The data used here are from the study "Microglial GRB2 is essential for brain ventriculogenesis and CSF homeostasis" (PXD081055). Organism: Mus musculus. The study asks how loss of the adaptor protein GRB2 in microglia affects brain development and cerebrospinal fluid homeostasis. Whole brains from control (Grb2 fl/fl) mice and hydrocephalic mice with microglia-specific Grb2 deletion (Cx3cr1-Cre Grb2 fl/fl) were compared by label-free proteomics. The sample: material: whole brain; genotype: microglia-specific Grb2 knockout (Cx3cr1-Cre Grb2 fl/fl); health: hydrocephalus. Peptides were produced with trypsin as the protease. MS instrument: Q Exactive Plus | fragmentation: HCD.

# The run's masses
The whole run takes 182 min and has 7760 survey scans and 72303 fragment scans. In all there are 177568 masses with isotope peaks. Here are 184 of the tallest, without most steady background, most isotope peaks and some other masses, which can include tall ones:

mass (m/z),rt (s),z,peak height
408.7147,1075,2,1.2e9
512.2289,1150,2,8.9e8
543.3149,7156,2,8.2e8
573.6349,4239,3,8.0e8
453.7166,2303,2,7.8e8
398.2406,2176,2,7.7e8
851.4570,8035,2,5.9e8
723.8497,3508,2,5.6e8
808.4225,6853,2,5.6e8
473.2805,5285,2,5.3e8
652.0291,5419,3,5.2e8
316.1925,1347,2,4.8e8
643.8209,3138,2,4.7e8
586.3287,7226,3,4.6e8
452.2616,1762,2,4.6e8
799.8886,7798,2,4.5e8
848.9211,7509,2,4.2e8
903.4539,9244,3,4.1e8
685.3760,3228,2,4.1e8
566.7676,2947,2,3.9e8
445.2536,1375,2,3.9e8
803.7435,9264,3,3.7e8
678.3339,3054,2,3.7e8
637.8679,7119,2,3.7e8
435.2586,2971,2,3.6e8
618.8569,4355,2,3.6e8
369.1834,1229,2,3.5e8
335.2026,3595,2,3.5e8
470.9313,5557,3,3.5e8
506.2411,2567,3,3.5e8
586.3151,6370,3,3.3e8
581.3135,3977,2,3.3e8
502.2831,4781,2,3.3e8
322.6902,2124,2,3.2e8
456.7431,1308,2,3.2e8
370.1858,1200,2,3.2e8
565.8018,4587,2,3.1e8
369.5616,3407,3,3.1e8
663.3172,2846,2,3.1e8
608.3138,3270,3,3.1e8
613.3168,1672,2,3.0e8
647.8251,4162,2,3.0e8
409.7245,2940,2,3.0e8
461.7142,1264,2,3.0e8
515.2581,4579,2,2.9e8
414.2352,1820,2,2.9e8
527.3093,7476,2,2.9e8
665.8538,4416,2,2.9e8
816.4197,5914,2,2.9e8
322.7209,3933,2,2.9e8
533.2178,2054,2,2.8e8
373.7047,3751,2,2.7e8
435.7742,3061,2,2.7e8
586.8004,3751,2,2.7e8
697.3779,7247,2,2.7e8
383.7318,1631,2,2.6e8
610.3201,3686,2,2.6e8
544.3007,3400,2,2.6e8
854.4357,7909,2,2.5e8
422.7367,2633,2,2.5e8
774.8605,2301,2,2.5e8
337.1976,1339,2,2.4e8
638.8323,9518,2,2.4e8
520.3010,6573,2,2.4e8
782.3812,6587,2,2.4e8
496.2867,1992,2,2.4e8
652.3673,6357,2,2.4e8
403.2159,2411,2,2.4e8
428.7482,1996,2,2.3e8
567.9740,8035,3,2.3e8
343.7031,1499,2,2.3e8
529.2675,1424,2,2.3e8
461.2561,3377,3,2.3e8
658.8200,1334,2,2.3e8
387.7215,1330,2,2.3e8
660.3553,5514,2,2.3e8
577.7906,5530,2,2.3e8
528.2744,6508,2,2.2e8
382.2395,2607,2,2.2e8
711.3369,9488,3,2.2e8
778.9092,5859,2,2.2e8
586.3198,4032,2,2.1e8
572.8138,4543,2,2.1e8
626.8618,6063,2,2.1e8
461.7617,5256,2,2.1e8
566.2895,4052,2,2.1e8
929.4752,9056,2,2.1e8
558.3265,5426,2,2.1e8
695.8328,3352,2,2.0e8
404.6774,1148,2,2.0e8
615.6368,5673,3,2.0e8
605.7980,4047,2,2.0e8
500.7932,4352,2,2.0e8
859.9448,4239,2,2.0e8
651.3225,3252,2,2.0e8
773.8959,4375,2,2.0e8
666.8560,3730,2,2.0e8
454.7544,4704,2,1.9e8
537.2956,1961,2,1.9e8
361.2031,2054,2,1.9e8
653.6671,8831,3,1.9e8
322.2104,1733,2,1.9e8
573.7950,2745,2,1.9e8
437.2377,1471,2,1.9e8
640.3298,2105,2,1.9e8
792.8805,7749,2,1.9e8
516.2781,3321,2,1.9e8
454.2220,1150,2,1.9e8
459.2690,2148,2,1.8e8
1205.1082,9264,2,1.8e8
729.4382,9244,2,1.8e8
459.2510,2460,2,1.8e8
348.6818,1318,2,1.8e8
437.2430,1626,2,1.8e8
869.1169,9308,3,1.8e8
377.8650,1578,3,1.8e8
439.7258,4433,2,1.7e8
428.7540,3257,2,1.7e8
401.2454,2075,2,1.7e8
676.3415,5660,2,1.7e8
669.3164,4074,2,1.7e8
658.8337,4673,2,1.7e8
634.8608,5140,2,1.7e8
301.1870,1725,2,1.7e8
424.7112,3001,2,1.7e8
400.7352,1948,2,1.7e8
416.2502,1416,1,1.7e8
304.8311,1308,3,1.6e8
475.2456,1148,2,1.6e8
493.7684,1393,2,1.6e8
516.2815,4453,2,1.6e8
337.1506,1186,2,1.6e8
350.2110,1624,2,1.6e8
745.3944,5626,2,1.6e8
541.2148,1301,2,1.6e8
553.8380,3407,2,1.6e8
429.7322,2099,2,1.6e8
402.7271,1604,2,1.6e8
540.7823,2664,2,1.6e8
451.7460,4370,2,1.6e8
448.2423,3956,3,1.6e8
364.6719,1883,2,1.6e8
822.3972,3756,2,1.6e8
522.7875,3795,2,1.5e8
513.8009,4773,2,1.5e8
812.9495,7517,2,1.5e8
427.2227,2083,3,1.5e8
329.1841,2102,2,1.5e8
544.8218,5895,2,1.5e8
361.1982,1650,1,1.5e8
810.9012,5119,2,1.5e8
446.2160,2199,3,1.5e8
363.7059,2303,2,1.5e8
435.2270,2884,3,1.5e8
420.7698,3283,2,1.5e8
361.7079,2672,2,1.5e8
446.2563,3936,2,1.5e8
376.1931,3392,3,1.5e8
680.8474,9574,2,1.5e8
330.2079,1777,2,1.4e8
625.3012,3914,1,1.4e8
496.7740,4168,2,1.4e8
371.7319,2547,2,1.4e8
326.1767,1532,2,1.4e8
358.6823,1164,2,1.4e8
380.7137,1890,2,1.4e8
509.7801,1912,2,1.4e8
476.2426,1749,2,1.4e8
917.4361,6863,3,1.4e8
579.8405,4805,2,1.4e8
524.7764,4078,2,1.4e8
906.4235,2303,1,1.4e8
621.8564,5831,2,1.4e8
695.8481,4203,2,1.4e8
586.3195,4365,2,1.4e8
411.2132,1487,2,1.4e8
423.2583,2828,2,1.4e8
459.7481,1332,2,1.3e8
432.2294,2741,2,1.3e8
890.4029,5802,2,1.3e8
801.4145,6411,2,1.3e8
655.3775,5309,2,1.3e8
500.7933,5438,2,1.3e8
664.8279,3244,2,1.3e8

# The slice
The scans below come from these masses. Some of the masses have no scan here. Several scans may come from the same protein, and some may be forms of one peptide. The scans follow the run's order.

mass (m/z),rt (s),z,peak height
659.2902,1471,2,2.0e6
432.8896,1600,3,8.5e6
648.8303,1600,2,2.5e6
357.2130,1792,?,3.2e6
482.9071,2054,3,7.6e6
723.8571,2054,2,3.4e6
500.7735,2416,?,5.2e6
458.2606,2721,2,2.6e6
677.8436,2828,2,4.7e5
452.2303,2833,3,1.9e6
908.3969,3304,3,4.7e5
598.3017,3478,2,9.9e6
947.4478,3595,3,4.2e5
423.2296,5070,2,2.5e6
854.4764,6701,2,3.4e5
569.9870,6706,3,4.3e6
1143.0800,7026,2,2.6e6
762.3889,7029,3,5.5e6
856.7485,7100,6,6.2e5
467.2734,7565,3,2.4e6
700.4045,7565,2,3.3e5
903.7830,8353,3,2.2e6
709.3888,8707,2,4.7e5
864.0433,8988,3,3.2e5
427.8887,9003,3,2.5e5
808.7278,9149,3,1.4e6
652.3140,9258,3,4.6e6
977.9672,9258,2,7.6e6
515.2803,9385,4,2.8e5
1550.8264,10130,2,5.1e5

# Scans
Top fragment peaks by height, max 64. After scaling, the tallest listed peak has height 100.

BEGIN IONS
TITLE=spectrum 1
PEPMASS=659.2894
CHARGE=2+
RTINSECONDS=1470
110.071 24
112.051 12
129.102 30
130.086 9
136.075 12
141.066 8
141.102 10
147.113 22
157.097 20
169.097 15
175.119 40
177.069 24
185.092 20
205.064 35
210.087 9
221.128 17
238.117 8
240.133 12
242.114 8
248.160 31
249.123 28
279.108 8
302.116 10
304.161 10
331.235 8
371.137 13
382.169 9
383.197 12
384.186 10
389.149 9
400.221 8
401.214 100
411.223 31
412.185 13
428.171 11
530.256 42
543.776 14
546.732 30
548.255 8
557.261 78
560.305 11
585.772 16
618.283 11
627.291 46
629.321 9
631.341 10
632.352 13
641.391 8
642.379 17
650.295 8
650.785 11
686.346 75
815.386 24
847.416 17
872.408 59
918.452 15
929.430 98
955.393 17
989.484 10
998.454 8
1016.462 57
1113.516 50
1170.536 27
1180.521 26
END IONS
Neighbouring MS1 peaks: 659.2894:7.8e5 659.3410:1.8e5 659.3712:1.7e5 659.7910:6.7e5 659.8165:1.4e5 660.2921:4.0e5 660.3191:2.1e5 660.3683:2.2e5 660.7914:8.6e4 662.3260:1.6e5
Labelled peaks: 129.102 is internal GV-CO, 141.066 is b2-CH4SO+, 157.097 is internal GV, 175.119 is y1+, 177.069 is a2+, 185.092 is internal PS, 205.064 is b2+, 238.117 is b3-CH4SO+, 242.114 is internal GPS, 302.116 is b3+, 304.161 is y2+, 371.137 is b4-H2O+, 382.169 is b5-CH4SO+, 384.186 is y3-NH3+, 389.149 is b4+, 401.214 is y3+, 530.256 is y4+, 548.255 is y11-H2O++, 557.261 is y11++, 585.772 is y12++, 627.291 is precursor-CH4SO++, 629.321 is y5+, 686.346 is y6+, 815.386 is y7+, 872.408 is y8+, 929.430 is y9+, 998.454 is y10-H2O+, 1016.462 is y10+, 1113.516 is y11+, 1170.536 is y12+
Top candidate: M(+15.99)GPSGGEGVEPER, near certain, 99%
Source protein: LIM and SH3 domain protein 1 (Lasp1, Q61792)

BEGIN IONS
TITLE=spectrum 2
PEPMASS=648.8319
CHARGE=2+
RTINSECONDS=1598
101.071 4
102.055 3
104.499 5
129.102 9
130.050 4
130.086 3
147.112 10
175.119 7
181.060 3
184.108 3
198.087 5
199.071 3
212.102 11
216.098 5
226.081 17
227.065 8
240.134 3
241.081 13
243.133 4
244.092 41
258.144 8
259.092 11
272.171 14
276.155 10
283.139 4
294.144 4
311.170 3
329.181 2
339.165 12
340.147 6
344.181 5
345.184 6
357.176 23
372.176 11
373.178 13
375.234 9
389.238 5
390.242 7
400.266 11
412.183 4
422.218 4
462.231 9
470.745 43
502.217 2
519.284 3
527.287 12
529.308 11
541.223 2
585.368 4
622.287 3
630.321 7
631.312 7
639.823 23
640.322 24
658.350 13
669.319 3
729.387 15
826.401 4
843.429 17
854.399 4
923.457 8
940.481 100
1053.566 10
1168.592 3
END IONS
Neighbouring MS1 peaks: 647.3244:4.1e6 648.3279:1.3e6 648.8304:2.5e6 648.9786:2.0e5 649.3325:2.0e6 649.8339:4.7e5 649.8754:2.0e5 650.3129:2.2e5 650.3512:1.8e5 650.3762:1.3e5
Labelled peaks: 101.071 is a1+, 102.055 is imm. E, 175.119 is y1+, 184.108 is internal PN-CO, 212.102 is internal PN, 216.098 is a2+, 226.081 is b2-H2O+, 227.065 is b2-NH3+, 240.134 is internal EK-H2O, 241.081 is internal EE-H2O, 244.092 is b2+, 258.144 is internal EK, 259.092 is internal EE, 272.171 is y2+, 283.139 is internal PNA, 329.181 is a3+, 339.165 is b3-H2O+, 340.147 is b3-NH3+, 357.176 is b3+, 400.266 is y3+, 412.183 is internal PNAE, 422.218 is y7++, 462.231 is y8-NH3++, 470.745 is y8++, 527.287 is y9++, 529.308 is y4+, 541.223 is internal PNAEE, 622.287 is b6-NH3+, 639.823 is precursor-H2O++, 640.322 is precursor-NH3++, 658.350 is y5+, 669.319 is internal PNAEEK, 729.387 is y6+, 826.401 is y7-NH3+, 843.429 is y7+, 923.457 is y8-NH3+, 940.481 is y8+, 1053.566 is y9+, 1168.592 is y10+
Top candidate: QDLPNAEEKPR, near certain, 99%
Source protein: Heat shock protein 105 kDa (Hsph1, Q61699)

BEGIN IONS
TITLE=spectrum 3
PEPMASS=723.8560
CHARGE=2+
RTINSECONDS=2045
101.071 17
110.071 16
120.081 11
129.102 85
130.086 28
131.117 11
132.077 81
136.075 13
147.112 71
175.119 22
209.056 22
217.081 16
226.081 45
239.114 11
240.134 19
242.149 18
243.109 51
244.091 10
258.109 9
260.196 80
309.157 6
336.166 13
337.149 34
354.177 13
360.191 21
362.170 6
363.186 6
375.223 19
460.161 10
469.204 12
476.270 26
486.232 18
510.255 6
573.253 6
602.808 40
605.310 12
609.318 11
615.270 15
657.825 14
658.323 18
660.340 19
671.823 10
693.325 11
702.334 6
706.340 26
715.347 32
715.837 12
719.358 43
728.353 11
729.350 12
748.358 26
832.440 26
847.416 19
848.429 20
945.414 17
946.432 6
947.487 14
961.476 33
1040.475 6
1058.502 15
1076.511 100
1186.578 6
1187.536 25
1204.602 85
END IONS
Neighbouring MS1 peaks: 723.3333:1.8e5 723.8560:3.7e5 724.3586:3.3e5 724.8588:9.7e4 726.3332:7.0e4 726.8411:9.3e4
Labelled peaks: 101.071 is imm. Q, 129.102 is y1-H2O+, 130.086 is y1-NH3+, 147.112 is y1+, 217.081 is internal TD, 226.081 is b2-NH3+, 243.109 is b2+, 244.091 is internal NE, 260.196 is y2+, 354.177 is b3-NH3+, 375.223 is y3+, 469.204 is b4-NH3+, 476.270 is y4+, 486.232 is b4+, 602.808 is y10++, 605.310 is y5+, 615.270 is b5+, 657.825 is y11-H2O++, 658.323 is y11-NH3++, 702.334 is y6-NH3+, 715.347 is precursor-NH3++, 719.358 is y6+, 728.353 is b6+, 832.440 is y7+, 961.476 is y8+, 1058.502 is y9-H2O+, 1076.511 is y9+, 1186.578 is y10-H2O+, 1204.602 is y10+
Top candidate: NQKDEINETDLK, near certain, 99%
Source protein: Amino acid transporter heavy chain SLC3A2 (Slc3a2, P10852)

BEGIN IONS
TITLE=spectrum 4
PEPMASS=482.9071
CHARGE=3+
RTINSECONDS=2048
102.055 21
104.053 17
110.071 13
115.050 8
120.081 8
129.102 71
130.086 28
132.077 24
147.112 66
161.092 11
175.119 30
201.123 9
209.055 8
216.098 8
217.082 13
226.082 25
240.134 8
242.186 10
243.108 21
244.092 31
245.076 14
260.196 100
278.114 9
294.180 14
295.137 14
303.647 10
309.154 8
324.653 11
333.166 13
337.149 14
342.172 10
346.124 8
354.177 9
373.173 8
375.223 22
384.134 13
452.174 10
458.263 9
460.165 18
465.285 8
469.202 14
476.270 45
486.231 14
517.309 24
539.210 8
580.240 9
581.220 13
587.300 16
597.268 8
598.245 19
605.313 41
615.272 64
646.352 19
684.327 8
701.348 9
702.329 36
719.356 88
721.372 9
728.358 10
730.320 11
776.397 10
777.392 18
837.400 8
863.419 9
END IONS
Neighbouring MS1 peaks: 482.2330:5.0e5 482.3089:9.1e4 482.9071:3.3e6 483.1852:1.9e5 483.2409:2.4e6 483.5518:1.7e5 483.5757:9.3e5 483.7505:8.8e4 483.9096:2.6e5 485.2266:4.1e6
The same neutral mass as scan 3, in a different charge state and at about the same time. Shared peaks include that scan's b5+, b6+, y1+, y2+, y3+, y4+, y5+ and y6+.
Labelled peaks: 102.055 is imm. E, 129.102 is y1-H2O+, 130.086 is y1-NH3+, 147.112 is y1+, 216.098 is internal NE-CO, 217.082 is internal TD, 226.082 is b2-NH3+, 242.186 is y2-H2O+, 243.108 is b2+, 244.092 is internal NE, 245.076 is internal DE, 260.196 is y2+, 346.124 is internal ETD, 354.177 is b3-NH3+, 373.173 is internal KDE, 375.223 is y3+, 458.263 is y4-H2O+, 460.165 is internal NETD, 469.202 is b4-NH3+, 476.270 is y4+, 486.231 is b4+, 587.300 is y5-H2O+, 597.268 is b5-H2O+, 598.245 is b5-NH3+, 605.313 is y5+, 615.272 is b5+, 701.348 is y6-H2O+, 702.329 is y6-NH3+, 719.356 is y6+, 728.358 is b6+
Top candidate: NQKDEINETDLK, near certain, 99%
Source protein: Amino acid transporter heavy chain SLC3A2 (Slc3a2, P10852)

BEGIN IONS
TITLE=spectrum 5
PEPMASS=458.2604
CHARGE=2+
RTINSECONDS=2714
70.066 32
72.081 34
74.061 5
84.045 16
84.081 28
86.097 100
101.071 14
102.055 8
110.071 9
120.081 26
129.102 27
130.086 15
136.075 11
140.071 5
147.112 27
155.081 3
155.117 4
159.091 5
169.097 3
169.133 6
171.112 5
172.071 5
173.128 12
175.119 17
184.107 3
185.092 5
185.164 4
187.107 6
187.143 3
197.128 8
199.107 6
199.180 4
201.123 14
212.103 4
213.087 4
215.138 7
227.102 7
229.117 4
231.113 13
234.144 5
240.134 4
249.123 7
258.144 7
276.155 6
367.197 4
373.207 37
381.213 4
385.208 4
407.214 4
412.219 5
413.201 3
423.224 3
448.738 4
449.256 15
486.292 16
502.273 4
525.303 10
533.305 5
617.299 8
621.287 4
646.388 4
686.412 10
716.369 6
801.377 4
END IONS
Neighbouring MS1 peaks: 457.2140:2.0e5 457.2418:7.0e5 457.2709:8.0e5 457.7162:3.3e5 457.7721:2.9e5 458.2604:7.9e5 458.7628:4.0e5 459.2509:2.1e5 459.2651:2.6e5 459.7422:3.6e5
Labelled peaks: 70.066 is imm. P, 74.061 is imm. T, 84.045 is imm. E-H2O, 84.081 is imm. K-NH3, 86.097 is imm. L/I, 101.071 is a1+, 102.055 is imm. E, 129.102 is y1-H2O+, 130.086 is y1-NH3+, 147.112 is y1+, 173.128 is internal SI-CO, 199.107 is internal PE-CO, 201.123 is internal SI, 212.103 is b2-H2O+, 213.087 is b2-NH3+, 227.102 is internal PE, 258.144 is y2-H2O+, 276.155 is y2+, 373.207 is y3+, 412.219 is b4-H2O+, 413.201 is b4-NH3+, 449.256 is precursor-H2O++, 486.292 is y4+, 525.303 is b5-H2O+, 686.412 is y6+
Top candidate: QTSILPEK, near certain, 99%
Source protein: Tripartite motif-containing protein 2 (Trim2, Q9ESN6)

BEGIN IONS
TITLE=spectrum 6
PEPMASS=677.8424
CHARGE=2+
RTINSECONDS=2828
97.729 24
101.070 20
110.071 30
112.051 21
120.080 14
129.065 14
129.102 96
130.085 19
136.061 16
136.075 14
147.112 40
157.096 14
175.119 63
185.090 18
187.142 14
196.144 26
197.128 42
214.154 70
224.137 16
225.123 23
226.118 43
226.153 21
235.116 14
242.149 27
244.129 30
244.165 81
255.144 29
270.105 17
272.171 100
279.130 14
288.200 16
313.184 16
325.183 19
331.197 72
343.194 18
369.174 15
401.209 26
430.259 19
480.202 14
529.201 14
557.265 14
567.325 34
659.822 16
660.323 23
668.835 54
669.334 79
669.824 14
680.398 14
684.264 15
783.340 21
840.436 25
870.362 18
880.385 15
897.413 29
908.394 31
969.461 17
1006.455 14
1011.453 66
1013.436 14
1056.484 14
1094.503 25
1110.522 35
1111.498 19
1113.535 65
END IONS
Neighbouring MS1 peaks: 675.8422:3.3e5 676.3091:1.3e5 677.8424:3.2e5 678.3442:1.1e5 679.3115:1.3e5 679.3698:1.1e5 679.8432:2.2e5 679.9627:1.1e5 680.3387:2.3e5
Labelled peaks: 101.070 is a1+, 110.071 is imm. H, 129.102 is y1-H2O+, 130.085 is y1-NH3+, 147.112 is y1+, 157.096 is internal SP-CO, 185.090 is internal SP, 214.154 is a2+, 224.137 is b2-H2O+, 225.123 is b2-NH3+, 226.153 is y2-H2O+, 242.149 is b2+, 244.165 is y2+, 313.184 is y3-H2O+, 331.197 is y3+, 369.174 is b4-NH3+, 430.259 is y4+, 557.265 is y10++, 567.325 is y5+, 668.835 is precursor-H2O++, 669.334 is precursor-NH3++, 680.398 is y6+, 840.436 is y7+, 908.394 is b8-NH3+, 1094.503 is b10-NH3+, 1113.535 is y10+
Top candidate: QLGSEC(+57.02)LHVSPK, near certain, 99%
Source protein: Acyl-coenzyme A thioesterase 1 (Acot1, O55137)

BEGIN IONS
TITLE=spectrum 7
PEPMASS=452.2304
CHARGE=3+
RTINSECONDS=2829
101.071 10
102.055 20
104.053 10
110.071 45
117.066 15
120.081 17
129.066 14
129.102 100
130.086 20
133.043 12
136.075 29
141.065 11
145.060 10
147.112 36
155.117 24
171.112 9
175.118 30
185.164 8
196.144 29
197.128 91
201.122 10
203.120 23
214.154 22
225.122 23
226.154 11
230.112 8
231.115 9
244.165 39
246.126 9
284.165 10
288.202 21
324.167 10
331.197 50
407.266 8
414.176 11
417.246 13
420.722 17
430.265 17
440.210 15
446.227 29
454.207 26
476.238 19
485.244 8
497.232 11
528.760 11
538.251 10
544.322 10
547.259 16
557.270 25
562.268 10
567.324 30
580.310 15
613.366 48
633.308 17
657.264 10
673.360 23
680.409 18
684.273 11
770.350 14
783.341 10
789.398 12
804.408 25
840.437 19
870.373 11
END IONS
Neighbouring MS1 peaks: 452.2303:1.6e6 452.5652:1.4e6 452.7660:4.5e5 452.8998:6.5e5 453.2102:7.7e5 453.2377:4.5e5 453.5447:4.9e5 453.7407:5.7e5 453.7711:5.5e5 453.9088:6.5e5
The same neutral mass as scan 6, in a different charge state and at about the same time. The peaks in common include scan 6's y1+, y2+, y3+, y4+, y5+, y6+, y7+ and y10++.
Labelled peaks: 101.071 is a1+, 102.055 is imm. E, 110.071 is imm. H, 117.066 is internal GS-CO, 129.102 is y1-H2O+, 130.086 is y1-NH3+, 133.043 is imm. C(cam), 145.060 is internal GS, 147.112 is y1+, 171.112 is internal LG, 214.154 is a2+, 225.122 is b2-NH3+, 226.154 is y2-H2O+, 244.165 is y2+, 284.165 is y5++, 324.167 is internal HVS, 331.197 is y3+, 420.722 is y7++, 430.265 is y4+, 446.227 is precursor-H2O+++, 454.207 is b8-H2O++, 476.238 is y8-H2O++, 485.244 is y8++, 497.232 is b5-H2O+, 528.760 is y9++, 547.259 is b10-H2O++, 557.270 is y10++, 567.324 is y5+, 657.264 is b6-H2O+, 680.409 is y6+, 770.350 is b7-H2O+, 840.437 is y7+
Top candidate: QLGSEC(+57.02)LHVSPK, near certain, 99%
Source protein: Acyl-coenzyme A thioesterase 1 (Acot1, O55137)
Likely interfering peptide: VMEHFIK (2+), giving 231.115 is b2+, 407.266 is y3+, 544.322 is y4+, 673.360 is y5+, 804.408 is y6+

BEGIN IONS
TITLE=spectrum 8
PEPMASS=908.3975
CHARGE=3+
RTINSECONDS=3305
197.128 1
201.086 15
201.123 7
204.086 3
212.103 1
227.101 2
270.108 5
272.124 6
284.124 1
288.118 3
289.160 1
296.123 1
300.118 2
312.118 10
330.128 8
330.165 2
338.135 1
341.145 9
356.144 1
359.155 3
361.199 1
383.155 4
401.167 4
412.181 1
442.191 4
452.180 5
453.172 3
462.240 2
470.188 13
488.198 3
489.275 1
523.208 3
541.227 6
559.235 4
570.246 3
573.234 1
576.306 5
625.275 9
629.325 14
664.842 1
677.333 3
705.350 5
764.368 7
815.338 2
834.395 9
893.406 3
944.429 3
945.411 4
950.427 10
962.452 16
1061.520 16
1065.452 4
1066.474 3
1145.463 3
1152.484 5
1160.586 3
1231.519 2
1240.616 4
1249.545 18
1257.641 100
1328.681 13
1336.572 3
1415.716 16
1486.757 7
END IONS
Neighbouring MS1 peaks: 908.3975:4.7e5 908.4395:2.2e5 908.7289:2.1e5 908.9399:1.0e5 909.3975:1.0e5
Labelled peaks: 201.123 is b2+, 330.165 is b3+, 361.199 is y2+, 462.240 is y3+, 625.275 is y11++, 677.333 is y5+, 764.368 is y6+, 893.406 is y7+, 950.427 is y8+, 1065.452 is y9+, 1152.484 is y10+, 1231.519 is y11-H2O+, 1249.545 is y11+, 1336.572 is y12+
Top candidate: SLEPESQQSSAENSPSDGESSQTWR, near certain, 99%
Source protein: Protein HID1 (Hid1, Q8R1F6)
Likely interfering peptide: EAEASAPVVQEESSINR (2+), giving 201.086 is b2+, 289.160 is y2+, 330.128 is b3+, 401.167 is b4+, 488.198 is b5+, 489.275 is y4+, 559.235 is b6+, 576.306 is y5+, 705.350 is y6+, 834.395 is y7+, 962.452 is y8+, 1061.520 is y9+, 1160.586 is y10+, 1257.641 is y11+, 1328.681 is y12+, 1415.716 is y13+

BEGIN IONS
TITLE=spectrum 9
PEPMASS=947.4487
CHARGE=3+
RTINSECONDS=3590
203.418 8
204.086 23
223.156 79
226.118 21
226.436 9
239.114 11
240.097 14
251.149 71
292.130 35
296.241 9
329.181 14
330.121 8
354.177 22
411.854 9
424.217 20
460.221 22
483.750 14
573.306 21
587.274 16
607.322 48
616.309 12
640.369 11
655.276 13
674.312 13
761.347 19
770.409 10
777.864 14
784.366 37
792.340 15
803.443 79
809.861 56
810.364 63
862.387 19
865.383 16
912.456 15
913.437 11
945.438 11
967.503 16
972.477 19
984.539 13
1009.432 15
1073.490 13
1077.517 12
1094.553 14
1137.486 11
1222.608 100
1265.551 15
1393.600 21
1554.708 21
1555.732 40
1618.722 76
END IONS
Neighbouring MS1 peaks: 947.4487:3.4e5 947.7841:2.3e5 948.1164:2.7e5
Labelled peaks: 223.156 is a2+, 226.118 is internal QP, 251.149 is b2+, 292.130 is internal YQ, 354.177 is internal QQP, 424.217 is y4+, 483.750 is b9++, 587.274 is y5+, 607.322 is b6+, 616.309 is internal PVYQQ, 674.312 is y6+, 761.347 is y7+, 777.864 is y14-CH4SO++, 803.443 is b8+, 809.861 is y14++, 810.364 is y14++ iso1, 862.387 is y8+, 865.383 is y15-NH3++, 1009.432 is y9+, 1073.490 is y10-CH4SO+, 1077.517 is b10-NH3+, 1094.553 is b10+, 1137.486 is y10+, 1222.608 is b11+, 1265.551 is y11+, 1393.600 is y12+, 1554.708 is y14-CH4SO+, 1618.722 is y14+
Top candidate: HIPTSAPVYQQPQQQQM(+15.99)TSSYGGYK, near certain, 99%
Source protein: LIM and SH3 domain protein 1 (Lasp1, Q61792)

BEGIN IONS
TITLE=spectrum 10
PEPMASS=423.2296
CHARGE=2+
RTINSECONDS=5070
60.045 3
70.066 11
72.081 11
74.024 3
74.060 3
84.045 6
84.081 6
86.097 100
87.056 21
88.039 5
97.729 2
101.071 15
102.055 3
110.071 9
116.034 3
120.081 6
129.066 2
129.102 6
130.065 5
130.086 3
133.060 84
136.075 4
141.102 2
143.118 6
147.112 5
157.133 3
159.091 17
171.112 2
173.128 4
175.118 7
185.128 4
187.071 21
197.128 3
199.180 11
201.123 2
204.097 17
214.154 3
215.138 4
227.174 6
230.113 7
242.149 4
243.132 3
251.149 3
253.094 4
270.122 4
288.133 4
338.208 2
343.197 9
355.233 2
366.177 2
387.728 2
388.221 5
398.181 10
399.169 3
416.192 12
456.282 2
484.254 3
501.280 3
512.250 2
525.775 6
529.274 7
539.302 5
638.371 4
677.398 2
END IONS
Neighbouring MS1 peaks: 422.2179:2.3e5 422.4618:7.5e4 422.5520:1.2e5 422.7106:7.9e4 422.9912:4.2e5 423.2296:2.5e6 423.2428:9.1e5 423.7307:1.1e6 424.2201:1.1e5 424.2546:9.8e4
Labelled peaks: 74.060 is imm. T, 84.045 is imm. Q-NH3, 86.097 is imm. L/I, 87.056 is imm. N, 101.071 is imm. Q, 116.034 is y1-NH3+, 133.060 is y1+, 157.133 is internal LA-CO, 159.091 is imm. W, 185.128 is internal LA, 187.071 is y2-NH3+, 199.180 is internal LL-CO, 204.097 is y2+, 214.154 is internal QL-CO, 227.174 is internal LL, 230.113 is internal TQ, 242.149 is internal QL, 270.122 is b2-H2O+, 288.133 is b2+, 343.197 is internal TQL, 355.233 is internal QLL, 398.181 is b3-H2O+, 399.169 is b3-NH3+, 416.192 is b3+, 456.282 is internal TQLL, 501.280 is a4+, 512.250 is b4-NH3+, 529.274 is b4+
Top candidate: WTQLLAN, very likely, 95%
Source protein: Spectrin alpha chain, non-erythrocytic 1 (Sptan1, P16546)

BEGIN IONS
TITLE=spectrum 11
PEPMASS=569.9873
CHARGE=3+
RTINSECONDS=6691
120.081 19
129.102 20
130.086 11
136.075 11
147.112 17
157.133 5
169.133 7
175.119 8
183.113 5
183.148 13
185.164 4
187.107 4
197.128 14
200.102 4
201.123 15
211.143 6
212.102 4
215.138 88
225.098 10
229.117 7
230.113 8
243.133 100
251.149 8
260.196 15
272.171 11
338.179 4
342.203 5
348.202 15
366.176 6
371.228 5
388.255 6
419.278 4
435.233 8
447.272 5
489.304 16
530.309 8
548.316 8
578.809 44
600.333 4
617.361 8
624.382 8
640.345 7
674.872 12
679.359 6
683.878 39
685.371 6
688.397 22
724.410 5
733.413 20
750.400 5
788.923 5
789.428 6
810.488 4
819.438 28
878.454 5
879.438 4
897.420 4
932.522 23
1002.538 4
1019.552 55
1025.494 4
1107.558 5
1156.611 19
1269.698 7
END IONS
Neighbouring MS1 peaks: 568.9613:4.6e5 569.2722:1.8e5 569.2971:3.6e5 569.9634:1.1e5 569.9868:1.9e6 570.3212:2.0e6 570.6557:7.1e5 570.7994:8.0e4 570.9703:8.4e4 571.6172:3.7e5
Labelled peaks: 129.102 is y1-H2O+, 130.086 is y1-NH3+, 147.112 is y1+, 169.133 is internal VP-CO, 183.113 is internal SL-H2O, 183.148 is internal PL-CO, 197.128 is internal VP, 200.102 is internal AQ, 201.123 is internal SL, 211.143 is internal PL, 212.102 is internal QT-H2O, 215.138 is a2+, 225.098 is internal HS, 229.117 is internal EV, 230.113 is internal QT, 243.133 is b2+, 251.149 is internal LH, 260.196 is y2+, 338.179 is internal LHS, 342.203 is b3+, 348.202 is internal PLH, 371.228 is y3-NH3+, 388.255 is y3+, 435.233 is internal PLHS, 447.272 is internal VPLH, 489.304 is y4+, 548.316 is internal PLHSL, 578.809 is y10++, 600.333 is y5-NH3+, 617.361 is y5+, 674.872 is y12-H2O++, 679.359 is internal PLHSLM, 683.878 is y12++, 688.397 is y6+, 724.410 is y13-H2O++, 733.413 is y13++, 788.923 is y14-H2O++, 789.428 is y14-H2O++ iso1, 819.438 is y7+, 932.522 is y8+, 1002.538 is b9-H2O+, 1019.552 is y9+, 1156.611 is y10+, 1269.698 is y11+
Top candidate: IEVPLHSLMAQTQLK, near certain, 99%
Source protein: Heat shock protein 105 kDa (Hsph1, Q61699)

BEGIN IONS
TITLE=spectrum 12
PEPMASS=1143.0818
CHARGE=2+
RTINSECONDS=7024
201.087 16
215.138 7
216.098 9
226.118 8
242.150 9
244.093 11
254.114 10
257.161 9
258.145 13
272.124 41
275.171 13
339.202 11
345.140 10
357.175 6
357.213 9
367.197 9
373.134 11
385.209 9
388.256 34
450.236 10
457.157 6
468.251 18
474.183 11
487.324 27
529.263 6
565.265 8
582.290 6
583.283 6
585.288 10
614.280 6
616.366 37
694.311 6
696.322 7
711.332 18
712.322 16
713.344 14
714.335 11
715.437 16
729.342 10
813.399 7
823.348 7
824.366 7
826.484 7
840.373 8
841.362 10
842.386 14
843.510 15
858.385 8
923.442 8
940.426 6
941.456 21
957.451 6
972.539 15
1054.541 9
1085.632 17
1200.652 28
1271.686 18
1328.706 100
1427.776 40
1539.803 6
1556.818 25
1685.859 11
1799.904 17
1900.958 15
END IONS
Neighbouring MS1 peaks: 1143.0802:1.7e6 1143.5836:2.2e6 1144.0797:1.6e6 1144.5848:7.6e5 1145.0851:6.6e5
Labelled peaks: 201.087 is b2+, 215.138 is internal LT, 216.098 is internal TN, 242.150 is internal LQ, 244.093 is internal NE, 254.114 is b3-H2O+, 257.161 is y2-H2O+, 258.145 is y2-NH3+, 272.124 is b3+, 275.171 is y2+, 345.140 is internal TNE, 357.175 is internal EQV, 357.213 is a4+, 367.197 is b4-H2O+, 373.134 is internal NEE, 385.209 is b4+, 388.256 is y3+, 468.251 is b5-H2O+, 474.183 is internal TNEE, 487.324 is y4+, 582.290 is b6-H2O+, 616.366 is y5+, 711.332 is b7-H2O+, 712.322 is b7-NH3+, 715.437 is y6+, 729.342 is b7+, 840.373 is b8-H2O+, 841.362 is b8-NH3+, 858.385 is b8+, 940.426 is b9-NH3+, 957.451 is b9+, 972.539 is y8+, 1085.632 is y9+, 1200.652 is y10+, 1271.686 is y11+, 1328.706 is y12+, 1427.776 is y13+, 1539.803 is y14-NH3+, 1556.818 is y14+, 1685.859 is y15+, 1799.904 is y16+, 1900.958 is y17+
Top candidate: EAALTNEEVGADLEQVEVLQK, near certain, 99%
Source protein: Spectrin alpha chain, non-erythrocytic 1 (Sptan1, P16546)

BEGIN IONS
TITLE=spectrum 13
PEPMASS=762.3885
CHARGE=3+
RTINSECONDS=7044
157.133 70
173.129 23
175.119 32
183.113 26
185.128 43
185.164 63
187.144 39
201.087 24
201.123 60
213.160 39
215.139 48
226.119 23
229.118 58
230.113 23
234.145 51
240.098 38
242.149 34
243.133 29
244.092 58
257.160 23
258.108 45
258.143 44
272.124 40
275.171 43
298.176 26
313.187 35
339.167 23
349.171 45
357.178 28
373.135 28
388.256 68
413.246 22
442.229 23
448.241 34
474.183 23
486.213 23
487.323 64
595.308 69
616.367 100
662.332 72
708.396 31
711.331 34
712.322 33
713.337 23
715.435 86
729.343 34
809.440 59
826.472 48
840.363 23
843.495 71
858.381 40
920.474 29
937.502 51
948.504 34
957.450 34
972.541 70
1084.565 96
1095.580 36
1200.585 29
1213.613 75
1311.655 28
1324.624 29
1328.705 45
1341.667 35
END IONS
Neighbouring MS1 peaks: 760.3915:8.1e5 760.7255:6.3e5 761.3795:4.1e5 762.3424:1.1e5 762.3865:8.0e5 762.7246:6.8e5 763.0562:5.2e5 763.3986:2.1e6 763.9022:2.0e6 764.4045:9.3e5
The same neutral mass as scan 12, in a different charge state and at about the same time. The peaks in common include that scan's b9+, y2+, y3+, y4+, y5+, y6+, y8+ and y12+.
Labelled peaks: 201.087 is b2+, 244.092 is internal GAD, 257.160 is y2-H2O+, 258.143 is y2-NH3+, 272.124 is b3+, 275.171 is y2+, 339.167 is internal EQV-H2O, 357.178 is internal EQV, 373.135 is internal NEE, 388.256 is y3+, 413.246 is y7-H2O++, 474.183 is internal TNEE, 487.323 is y4+, 616.367 is y5+, 711.331 is b7-H2O+, 712.322 is b7-NH3+, 715.435 is y6+, 729.343 is b7+, 826.472 is y7-NH3+, 843.495 is y7+, 858.381 is b8+, 957.450 is b9+, 972.541 is y8+, 1328.705 is y12+
Top candidate: EAALTNEEVGADLEQVEVLQK, near certain, 99%
Source protein: Spectrin alpha chain, non-erythrocytic 1 (Sptan1, P16546)

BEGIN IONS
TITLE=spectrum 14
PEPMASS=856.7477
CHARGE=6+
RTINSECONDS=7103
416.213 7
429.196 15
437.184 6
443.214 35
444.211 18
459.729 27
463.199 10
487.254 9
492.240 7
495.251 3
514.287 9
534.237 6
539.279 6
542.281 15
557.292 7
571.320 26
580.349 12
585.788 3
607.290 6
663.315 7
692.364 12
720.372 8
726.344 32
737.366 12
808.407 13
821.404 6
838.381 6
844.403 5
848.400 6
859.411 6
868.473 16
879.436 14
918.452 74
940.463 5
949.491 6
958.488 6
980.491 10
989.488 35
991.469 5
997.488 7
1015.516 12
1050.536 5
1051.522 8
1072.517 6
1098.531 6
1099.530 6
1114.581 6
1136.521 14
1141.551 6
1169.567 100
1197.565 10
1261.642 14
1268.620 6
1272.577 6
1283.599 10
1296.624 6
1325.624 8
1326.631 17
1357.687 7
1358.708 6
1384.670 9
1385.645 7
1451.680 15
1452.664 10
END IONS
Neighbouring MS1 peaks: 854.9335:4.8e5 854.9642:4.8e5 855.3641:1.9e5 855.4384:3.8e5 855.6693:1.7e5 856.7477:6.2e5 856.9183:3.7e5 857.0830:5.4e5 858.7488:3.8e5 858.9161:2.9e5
Labelled peaks: no assignments
Top candidate: no confident match

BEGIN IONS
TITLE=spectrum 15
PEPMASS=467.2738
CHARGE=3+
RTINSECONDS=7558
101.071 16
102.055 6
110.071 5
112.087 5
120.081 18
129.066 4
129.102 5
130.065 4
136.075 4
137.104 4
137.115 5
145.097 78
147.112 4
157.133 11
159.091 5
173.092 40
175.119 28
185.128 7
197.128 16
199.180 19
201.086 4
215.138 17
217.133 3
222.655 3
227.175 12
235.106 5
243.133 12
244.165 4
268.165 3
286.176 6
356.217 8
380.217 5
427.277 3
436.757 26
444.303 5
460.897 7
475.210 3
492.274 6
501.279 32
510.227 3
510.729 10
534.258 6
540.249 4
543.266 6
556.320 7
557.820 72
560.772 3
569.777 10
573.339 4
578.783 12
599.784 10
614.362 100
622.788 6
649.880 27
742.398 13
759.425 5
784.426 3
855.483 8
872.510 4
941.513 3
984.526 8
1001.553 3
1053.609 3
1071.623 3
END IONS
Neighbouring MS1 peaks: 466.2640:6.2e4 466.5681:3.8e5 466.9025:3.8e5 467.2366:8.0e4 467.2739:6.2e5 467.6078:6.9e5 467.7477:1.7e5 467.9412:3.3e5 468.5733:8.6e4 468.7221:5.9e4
Labelled peaks: 102.055 is imm. E, 112.087 is imm. R-NH3, 145.097 is a2+, 157.133 is internal AL-CO, 159.091 is imm. W, 173.092 is b2+, 175.119 is y1+, 185.128 is internal AL, 199.180 is internal LL-CO, 215.138 is internal LE-CO, 222.655 is y3++, 227.175 is internal LL, 243.133 is internal LE, 268.165 is b3-H2O+, 286.176 is b3+, 356.217 is internal LLE, 380.217 is y5++, 427.277 is y3-NH3+, 436.757 is y6++, 444.303 is y3+, 492.274 is y7-H2O++, 501.279 is y7++, 556.320 is y4-NH3+, 557.820 is y8++, 614.362 is y9++, 649.880 is y10++, 742.398 is y5-NH3+, 759.425 is y5+, 855.483 is y6-NH3+, 872.510 is y6+, 984.526 is y7-NH3+, 1001.553 is y7+
Top candidate: TALLELWELRR, near certain, 99%
Source protein: Spectrin alpha chain, non-erythrocytic 1 (Sptan1, P16546)

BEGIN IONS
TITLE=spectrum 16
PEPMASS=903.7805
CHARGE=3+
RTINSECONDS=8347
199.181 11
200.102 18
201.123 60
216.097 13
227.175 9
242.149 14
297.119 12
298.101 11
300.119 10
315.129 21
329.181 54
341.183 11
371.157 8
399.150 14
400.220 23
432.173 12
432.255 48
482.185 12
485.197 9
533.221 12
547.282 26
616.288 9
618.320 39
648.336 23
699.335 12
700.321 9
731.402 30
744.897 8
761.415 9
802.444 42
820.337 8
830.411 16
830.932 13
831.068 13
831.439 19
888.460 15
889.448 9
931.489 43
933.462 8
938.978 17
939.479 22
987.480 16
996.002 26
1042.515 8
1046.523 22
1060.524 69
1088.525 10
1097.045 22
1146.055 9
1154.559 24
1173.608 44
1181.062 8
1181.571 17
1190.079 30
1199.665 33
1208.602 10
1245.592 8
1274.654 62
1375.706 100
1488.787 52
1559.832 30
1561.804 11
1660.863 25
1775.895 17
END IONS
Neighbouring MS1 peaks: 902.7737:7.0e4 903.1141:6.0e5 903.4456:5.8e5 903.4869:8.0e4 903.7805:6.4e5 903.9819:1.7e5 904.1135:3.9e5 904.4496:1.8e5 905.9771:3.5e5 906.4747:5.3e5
Labelled peaks: 201.123 is b2+, 329.181 is b3+, 432.173 is internal QTDS, 432.255 is y3+, 648.336 is y5+, 744.897 is y13++, 761.415 is y6+, 830.932 is y15++, 831.439 is y15++ iso1, 888.460 is y16++, 938.978 is y17++, 939.479 is y17++ iso1, 987.480 is y18-NH3++, 996.002 is y18++, 1375.706 is y12+, 1488.787 is y13+, 1559.832 is y14+, 1660.863 is y15+, 1775.895 is y16+
Top candidate: SLQTDSSNTDTALATLEEALSEKER, very likely, 90%
Source protein: ERC protein 2 (Erc2, Q6PH08)

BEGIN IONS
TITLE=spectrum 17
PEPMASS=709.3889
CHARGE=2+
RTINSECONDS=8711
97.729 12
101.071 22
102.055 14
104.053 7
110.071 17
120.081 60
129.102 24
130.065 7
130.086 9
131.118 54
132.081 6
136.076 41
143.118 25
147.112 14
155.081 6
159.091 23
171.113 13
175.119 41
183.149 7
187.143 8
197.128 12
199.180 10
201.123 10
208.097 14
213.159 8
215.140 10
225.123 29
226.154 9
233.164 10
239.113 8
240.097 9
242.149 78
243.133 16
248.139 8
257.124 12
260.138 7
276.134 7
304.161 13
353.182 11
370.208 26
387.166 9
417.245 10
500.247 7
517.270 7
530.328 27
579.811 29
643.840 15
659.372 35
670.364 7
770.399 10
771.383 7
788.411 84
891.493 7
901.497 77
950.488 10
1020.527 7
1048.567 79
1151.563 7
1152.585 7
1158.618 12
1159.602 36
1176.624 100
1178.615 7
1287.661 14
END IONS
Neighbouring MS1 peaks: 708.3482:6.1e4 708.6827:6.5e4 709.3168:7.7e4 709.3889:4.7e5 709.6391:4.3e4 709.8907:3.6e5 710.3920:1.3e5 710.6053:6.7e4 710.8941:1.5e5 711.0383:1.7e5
Labelled peaks: 101.071 is imm. Q, 102.055 is imm. E, 120.081 is imm. F, 175.119 is y1+, 215.140 is internal IE-CO, 225.123 is b2-NH3+, 242.149 is b2+, 243.133 is internal IE, 248.139 is internal QF-CO, 257.124 is internal QQ, 276.134 is internal QF, 304.161 is y2+, 353.182 is b3-NH3+, 370.208 is b3+, 417.245 is y3+, 500.247 is b4-NH3+, 517.270 is b4+, 530.328 is y4+, 579.811 is y9-H2O++, 643.840 is y10-H2O++, 659.372 is y5+, 770.399 is y6-H2O+, 771.383 is y6-NH3+, 788.411 is y6+, 901.497 is y7+, 1048.567 is y8+, 1158.618 is y9-H2O+, 1159.602 is y9-NH3+, 1176.624 is y9+, 1287.661 is y10-NH3+
Top candidate: LQQFIEELLER, near certain, 99%
Source protein: F-box only protein 41 (Fbxo41, Q6NS60)

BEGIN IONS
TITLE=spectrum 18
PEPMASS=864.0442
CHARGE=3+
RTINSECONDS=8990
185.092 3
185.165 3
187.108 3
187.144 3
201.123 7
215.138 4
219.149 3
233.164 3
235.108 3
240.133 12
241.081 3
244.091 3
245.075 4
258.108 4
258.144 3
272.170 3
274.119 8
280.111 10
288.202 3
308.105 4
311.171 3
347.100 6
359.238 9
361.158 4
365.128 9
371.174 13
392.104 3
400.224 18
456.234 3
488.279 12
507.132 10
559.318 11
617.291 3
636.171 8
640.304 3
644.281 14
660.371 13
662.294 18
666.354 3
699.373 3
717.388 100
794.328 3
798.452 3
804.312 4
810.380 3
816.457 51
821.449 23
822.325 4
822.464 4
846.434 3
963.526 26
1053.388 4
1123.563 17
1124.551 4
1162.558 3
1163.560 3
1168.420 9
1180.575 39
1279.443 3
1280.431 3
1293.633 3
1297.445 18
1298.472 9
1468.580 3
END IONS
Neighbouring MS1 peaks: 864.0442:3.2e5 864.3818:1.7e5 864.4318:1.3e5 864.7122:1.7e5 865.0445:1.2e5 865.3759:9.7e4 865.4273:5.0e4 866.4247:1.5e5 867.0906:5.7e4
Labelled peaks: 185.092 is internal PS, 201.123 is internal SI, 240.133 is internal VGT-H2O, 245.075 is internal DE, 258.144 is internal VGT, 274.119 is internal IC(+57.02), 280.111 is a2+, 288.202 is y2+, 308.105 is b2+, 347.100 is internal C(+57.02)AD, 359.238 is y3+, 365.128 is b3+, 392.104 is internal C(+57.02)C(+57.02)A, 488.279 is y4+, 507.132 is internal C(+57.02)C(+57.02)AD, 559.318 is y5+, 644.281 is b6-H2O+, 660.371 is y6+, 662.294 is b6+, 699.373 is y7-H2O+, 717.388 is y7+, 794.328 is a7+, 798.452 is y8-H2O+, 804.312 is b7-H2O+, 816.457 is y8+, 822.325 is b7+, 963.526 is y9+, 1053.388 is b9+, 1123.563 is y10+, 1162.558 is y11-H2O+, 1163.560 is y11-NH3+, 1168.420 is b10+, 1180.575 is y11+, 1279.443 is b11-H2O+
Top candidate: C(+57.02)FGPSIC(+57.02)C(+57.02)ADELGC(+57.02)FVGTAEALR, near certain, 99%
Source protein: Oxytocin-neurophysin 1 (Oxt, P35454) (or a close relative)

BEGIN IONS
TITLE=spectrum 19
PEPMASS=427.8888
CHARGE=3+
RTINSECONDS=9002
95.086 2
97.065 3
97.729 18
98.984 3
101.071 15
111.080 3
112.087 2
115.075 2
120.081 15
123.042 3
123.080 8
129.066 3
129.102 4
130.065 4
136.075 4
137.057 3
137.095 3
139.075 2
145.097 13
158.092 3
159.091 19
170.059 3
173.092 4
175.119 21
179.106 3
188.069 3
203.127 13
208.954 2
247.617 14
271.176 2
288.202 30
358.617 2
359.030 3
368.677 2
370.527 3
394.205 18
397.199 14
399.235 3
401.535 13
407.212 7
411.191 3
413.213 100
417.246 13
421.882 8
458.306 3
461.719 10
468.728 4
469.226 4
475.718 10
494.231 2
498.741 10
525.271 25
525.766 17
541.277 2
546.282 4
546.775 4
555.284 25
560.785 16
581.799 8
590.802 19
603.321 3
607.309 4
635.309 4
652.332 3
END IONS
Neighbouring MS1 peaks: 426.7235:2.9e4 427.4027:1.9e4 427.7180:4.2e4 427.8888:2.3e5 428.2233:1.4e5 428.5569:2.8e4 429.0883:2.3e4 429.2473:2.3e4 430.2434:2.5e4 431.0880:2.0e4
Compared with scan 15, this peptide measures about 118.15 Da lighter. The peaks in common include that scan's b2+ and y1+. Shifted by that mass, divided by the ion's charge: scan 15's y8++ to 498.741 (y7++ here), y9++ to 555.284 (y8++ here), y10++ to 590.802 (y9++ here).
Labelled peaks: 112.087 is imm. R-NH3, 145.097 is a2+, 158.092 is y1-NH3+, 159.091 is imm. W, 173.092 is b2+, 175.119 is y1+, 271.176 is y2-NH3+, 288.202 is y2+, 370.527 is y8+++, 394.205 is y9+++, 399.235 is y3-H2O+, 417.246 is y3+, 421.882 is precursor-H2O+++, 498.741 is y7++, 546.282 is y8-H2O++, 546.775 is y8-NH3++, 555.284 is y8++, 581.799 is y9-H2O++, 590.802 is y9++, 603.321 is y4+
Top candidate: TALLELWELR and a calcium ion in place of two protons (+37.947 Da), position not fixed by the fragments, very likely, 90%
Source protein: Spectrin alpha chain, non-erythrocytic 1 (Sptan1, P16546)

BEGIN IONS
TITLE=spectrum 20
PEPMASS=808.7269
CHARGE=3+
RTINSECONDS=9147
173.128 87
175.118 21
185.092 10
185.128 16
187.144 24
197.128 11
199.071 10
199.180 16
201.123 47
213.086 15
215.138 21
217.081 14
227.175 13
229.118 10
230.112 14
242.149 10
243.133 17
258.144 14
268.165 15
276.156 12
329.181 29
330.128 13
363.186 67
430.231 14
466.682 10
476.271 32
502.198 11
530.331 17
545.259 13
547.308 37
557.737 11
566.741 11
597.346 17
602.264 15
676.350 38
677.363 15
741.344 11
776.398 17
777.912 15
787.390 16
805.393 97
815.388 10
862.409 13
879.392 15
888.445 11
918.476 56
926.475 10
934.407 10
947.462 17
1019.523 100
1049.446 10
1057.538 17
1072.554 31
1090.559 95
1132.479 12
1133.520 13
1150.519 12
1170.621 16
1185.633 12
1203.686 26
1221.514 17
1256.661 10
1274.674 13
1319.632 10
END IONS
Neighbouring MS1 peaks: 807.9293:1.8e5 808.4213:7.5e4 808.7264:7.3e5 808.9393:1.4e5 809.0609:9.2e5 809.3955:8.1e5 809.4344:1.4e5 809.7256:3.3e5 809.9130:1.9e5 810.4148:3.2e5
Against scan 16, the neutral mass is about 285.16 Da lighter. Shared peaks include that scan's b2+ and b3+. Moved by the same mass: that scan's y12+ to 1090.559 (y10+ here), y14+ to 1274.674 (y12+ here).
Labelled peaks: 173.128 is a2+, 185.128 is internal AL, 187.144 is internal TL-CO, 197.128 is internal TL-H2O, 199.071 is internal TD-H2O, 201.123 is b2+, 215.138 is internal TL, 217.081 is internal TD, 230.112 is internal QT, 242.149 is internal LQ, 243.133 is internal LE, 258.144 is y2-H2O+, 276.156 is y2+, 329.181 is b3+, 330.128 is internal EEA, 363.186 is y3+, 430.231 is b4+, 476.271 is y4+, 545.259 is b5+, 547.308 is y5+, 676.350 is y6+, 805.393 is y7+, 918.476 is y8+, 934.407 is b9+, 1019.523 is y9+, 1072.554 is y10-H2O+, 1090.559 is y10+, 1132.479 is b11-H2O+, 1185.633 is y11-H2O+, 1221.514 is b12+, 1256.661 is y12-H2O+, 1274.674 is y12+
Top candidate: SLQTDSSNTDTALATLEEALSEK, near certain, 99%
Source protein: ERC protein 2 (Erc2, Q6PH08)

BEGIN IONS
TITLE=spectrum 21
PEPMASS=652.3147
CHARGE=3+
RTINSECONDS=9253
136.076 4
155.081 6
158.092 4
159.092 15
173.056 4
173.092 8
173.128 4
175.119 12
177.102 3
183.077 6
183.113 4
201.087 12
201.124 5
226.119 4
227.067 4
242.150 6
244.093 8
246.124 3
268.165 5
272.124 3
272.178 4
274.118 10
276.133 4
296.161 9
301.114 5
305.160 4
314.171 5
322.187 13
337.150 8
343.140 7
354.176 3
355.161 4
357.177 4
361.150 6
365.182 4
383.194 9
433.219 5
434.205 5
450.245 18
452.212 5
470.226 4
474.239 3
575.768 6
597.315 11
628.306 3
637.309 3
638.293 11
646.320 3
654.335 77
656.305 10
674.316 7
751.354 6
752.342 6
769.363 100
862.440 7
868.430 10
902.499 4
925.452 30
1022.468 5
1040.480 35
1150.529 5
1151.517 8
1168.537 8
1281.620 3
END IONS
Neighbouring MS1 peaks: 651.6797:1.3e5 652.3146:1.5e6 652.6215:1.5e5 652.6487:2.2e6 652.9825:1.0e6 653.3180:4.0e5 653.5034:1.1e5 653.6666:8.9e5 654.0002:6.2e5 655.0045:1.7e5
Labelled peaks: 158.092 is y1-NH3+, 159.092 is imm. W, 173.056 is internal DG, 173.092 is a2+, 173.128 is internal LS-CO, 175.119 is y1+, 183.077 is b2-H2O+, 183.113 is internal LS-H2O, 201.087 is b2+, 201.124 is internal LS, 242.150 is internal LQ, 244.093 is internal QD, 246.124 is internal SW-CO, 272.124 is internal DGV, 274.118 is internal SW, 276.133 is internal FQ, 296.161 is b3-H2O+, 301.114 is internal QDG, 305.160 is y2-NH3+, 314.171 is b3+, 322.187 is y2+, 343.140 is internal SSW-H2O, 357.177 is internal LQD, 361.150 is internal SSW, 383.194 is b4-H2O+, 433.219 is y3-NH3+, 450.245 is y3+, 470.226 is b5-H2O+, 575.768 is y10-H2O++, 597.315 is y4+, 637.309 is y5-NH3+, 646.320 is a6+, 654.335 is y5+, 656.305 is b6-H2O+, 674.316 is b6+, 751.354 is y6-H2O+, 752.342 is y6-NH3+, 769.363 is y6+, 868.430 is y7+, 925.452 is y8+, 1022.468 is y9-H2O+, 1040.480 is y9+, 1150.529 is y10-H2O+, 1151.517 is y10-NH3+, 1168.537 is y10+, 1281.620 is y11+
Top candidate: EALSSWLQDGVDGFQFR, near certain, 99%
Source protein: Amino acid transporter heavy chain SLC3A2 (Slc3a2, P10852)

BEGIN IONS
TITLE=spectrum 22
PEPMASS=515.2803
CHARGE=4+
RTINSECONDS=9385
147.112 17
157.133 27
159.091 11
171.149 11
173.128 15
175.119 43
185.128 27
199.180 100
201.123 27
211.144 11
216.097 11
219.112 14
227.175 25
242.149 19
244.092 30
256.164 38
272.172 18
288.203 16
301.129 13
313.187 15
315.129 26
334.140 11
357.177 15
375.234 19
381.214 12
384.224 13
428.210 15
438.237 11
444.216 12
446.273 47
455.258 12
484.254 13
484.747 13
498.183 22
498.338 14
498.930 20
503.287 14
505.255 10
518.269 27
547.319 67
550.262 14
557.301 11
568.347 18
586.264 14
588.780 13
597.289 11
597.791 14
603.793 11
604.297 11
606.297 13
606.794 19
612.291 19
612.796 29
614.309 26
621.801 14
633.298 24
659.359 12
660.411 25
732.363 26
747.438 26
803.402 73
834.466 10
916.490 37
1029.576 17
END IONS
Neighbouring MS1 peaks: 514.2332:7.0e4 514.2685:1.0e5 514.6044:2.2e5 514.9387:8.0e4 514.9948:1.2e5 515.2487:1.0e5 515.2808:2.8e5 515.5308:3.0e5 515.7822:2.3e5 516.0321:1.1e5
Labelled peaks: 147.112 is y1+, 157.133 is a2+, 185.128 is b2+, 201.123 is y2-NH3+, 256.164 is b3+, 313.187 is internal ALQ, 315.129 is internal ADQ, 334.140 is internal FAD, 357.177 is internal DQL, 381.214 is y3+, 384.224 is internal AALQ, 428.210 is internal ADQL, 518.269 is y4+, 568.347 is b6+, 633.298 is y5+, 732.363 is y6+, 803.402 is y7+, 916.490 is y8+, 1029.576 is y9+
Top candidate: IAALQAFADQLIAVDHYAK, near certain, 99%
Source protein: Spectrin alpha chain, non-erythrocytic 1 (Sptan1, P16546)

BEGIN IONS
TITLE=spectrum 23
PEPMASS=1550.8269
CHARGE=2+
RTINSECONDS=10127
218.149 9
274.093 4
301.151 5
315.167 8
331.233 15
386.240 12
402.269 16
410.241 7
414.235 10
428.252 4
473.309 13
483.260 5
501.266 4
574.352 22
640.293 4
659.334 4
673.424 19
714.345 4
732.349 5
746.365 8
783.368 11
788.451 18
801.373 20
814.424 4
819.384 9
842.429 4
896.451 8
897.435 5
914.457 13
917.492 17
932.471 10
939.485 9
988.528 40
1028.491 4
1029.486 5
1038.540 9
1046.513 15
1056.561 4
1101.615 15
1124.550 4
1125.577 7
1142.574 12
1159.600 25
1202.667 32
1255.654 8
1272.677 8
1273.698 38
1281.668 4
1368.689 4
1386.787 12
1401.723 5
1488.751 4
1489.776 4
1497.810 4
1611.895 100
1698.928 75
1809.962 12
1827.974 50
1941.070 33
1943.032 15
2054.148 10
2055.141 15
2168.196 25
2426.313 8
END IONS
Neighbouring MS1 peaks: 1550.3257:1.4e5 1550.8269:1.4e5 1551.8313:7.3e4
Labelled peaks: no assignments
Top candidate: unassigned

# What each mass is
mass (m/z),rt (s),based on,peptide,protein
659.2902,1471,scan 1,M(+15.99)GPSGGEGVEPER,Lasp1
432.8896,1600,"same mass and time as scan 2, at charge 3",QDLPNAEEKPR,Hsph1
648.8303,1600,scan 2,QDLPNAEEKPR,Hsph1
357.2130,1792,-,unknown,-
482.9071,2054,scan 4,NQKDEINETDLK,Slc3a2
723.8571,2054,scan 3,NQKDEINETDLK,Slc3a2
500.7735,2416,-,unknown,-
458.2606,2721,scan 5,QTSILPEK,Trim2
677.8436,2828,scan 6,QLGSEC(+57.02)LHVSPK,Acot1
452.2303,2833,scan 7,QLGSEC(+57.02)LHVSPK,Acot1
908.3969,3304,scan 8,SLEPESQQSSAENSPSDGESSQTWR,Hid1
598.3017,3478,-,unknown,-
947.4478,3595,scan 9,HIPTSAPVYQQPQQQQM(+15.99)TSSYGGYK,Lasp1
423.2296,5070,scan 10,WTQLLAN,Sptan1
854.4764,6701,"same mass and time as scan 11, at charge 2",IEVPLHSLMAQTQLK,Hsph1
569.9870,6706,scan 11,IEVPLHSLMAQTQLK,Hsph1
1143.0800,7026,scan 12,EAALTNEEVGADLEQVEVLQK,Sptan1
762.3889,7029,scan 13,EAALTNEEVGADLEQVEVLQK,Sptan1
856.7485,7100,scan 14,unknown,-
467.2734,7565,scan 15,TALLELWELRR,Sptan1
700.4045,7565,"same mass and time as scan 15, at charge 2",TALLELWELRR,Sptan1
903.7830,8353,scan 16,SLQTDSSNTDTALATLEEALSEKER,Erc2
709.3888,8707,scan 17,LQQFIEELLER,Fbxo41
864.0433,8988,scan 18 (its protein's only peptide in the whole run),C(+57.02)FGPSIC(+57.02)C(+57.02)ADELGC(+57.02)FVGTAEALR,Oxt (or a close relative) (rests on one peptide)
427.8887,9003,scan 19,TALLELWELR + a calcium ion in place of two protons (+37.947 Da) (site open),Sptan1
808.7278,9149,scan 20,SLQTDSSNTDTALATLEEALSEK,Erc2
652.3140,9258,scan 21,EALSSWLQDGVDGFQFR,Slc3a2
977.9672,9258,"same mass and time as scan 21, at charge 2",EALSSWLQDGVDGFQFR,Slc3a2
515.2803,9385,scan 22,IAALQAFADQLIAVDHYAK,Sptan1
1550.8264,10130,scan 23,unknown,-

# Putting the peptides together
- Scans 1 and 9: 2 peptides of LIM and SH3 domain protein 1 (Lasp1, Q61792). These scans cover residues 131-143 and 165-189 of its 263 residues.
- Scans 2 and 11: 2 peptides of Heat shock protein 105 kDa (Hsph1, Q61699). These scans cover residues 186-196 and 317-331 of its 858 residues.
- Scans 3, 4 and 21: 2 peptides of Amino acid transporter heavy chain SLC3A2 (Slc3a2, P10852). These scans cover residues 160-171 and 226-242 of its 526 residues.
- Scans 10, 12, 13, 15, 19 and 22: 5 peptides of Spectrin alpha chain, non-erythrocytic 1 (Sptan1, P16546). These scans cover residues 450-460, 1111-1131, 1501-1519 and 2065-2071 of its 2472 residues.
- Scans 16 and 20: 2 peptides of ERC protein 2 (Erc2, Q6PH08). These scans cover residues 571-595 of its 957 residues.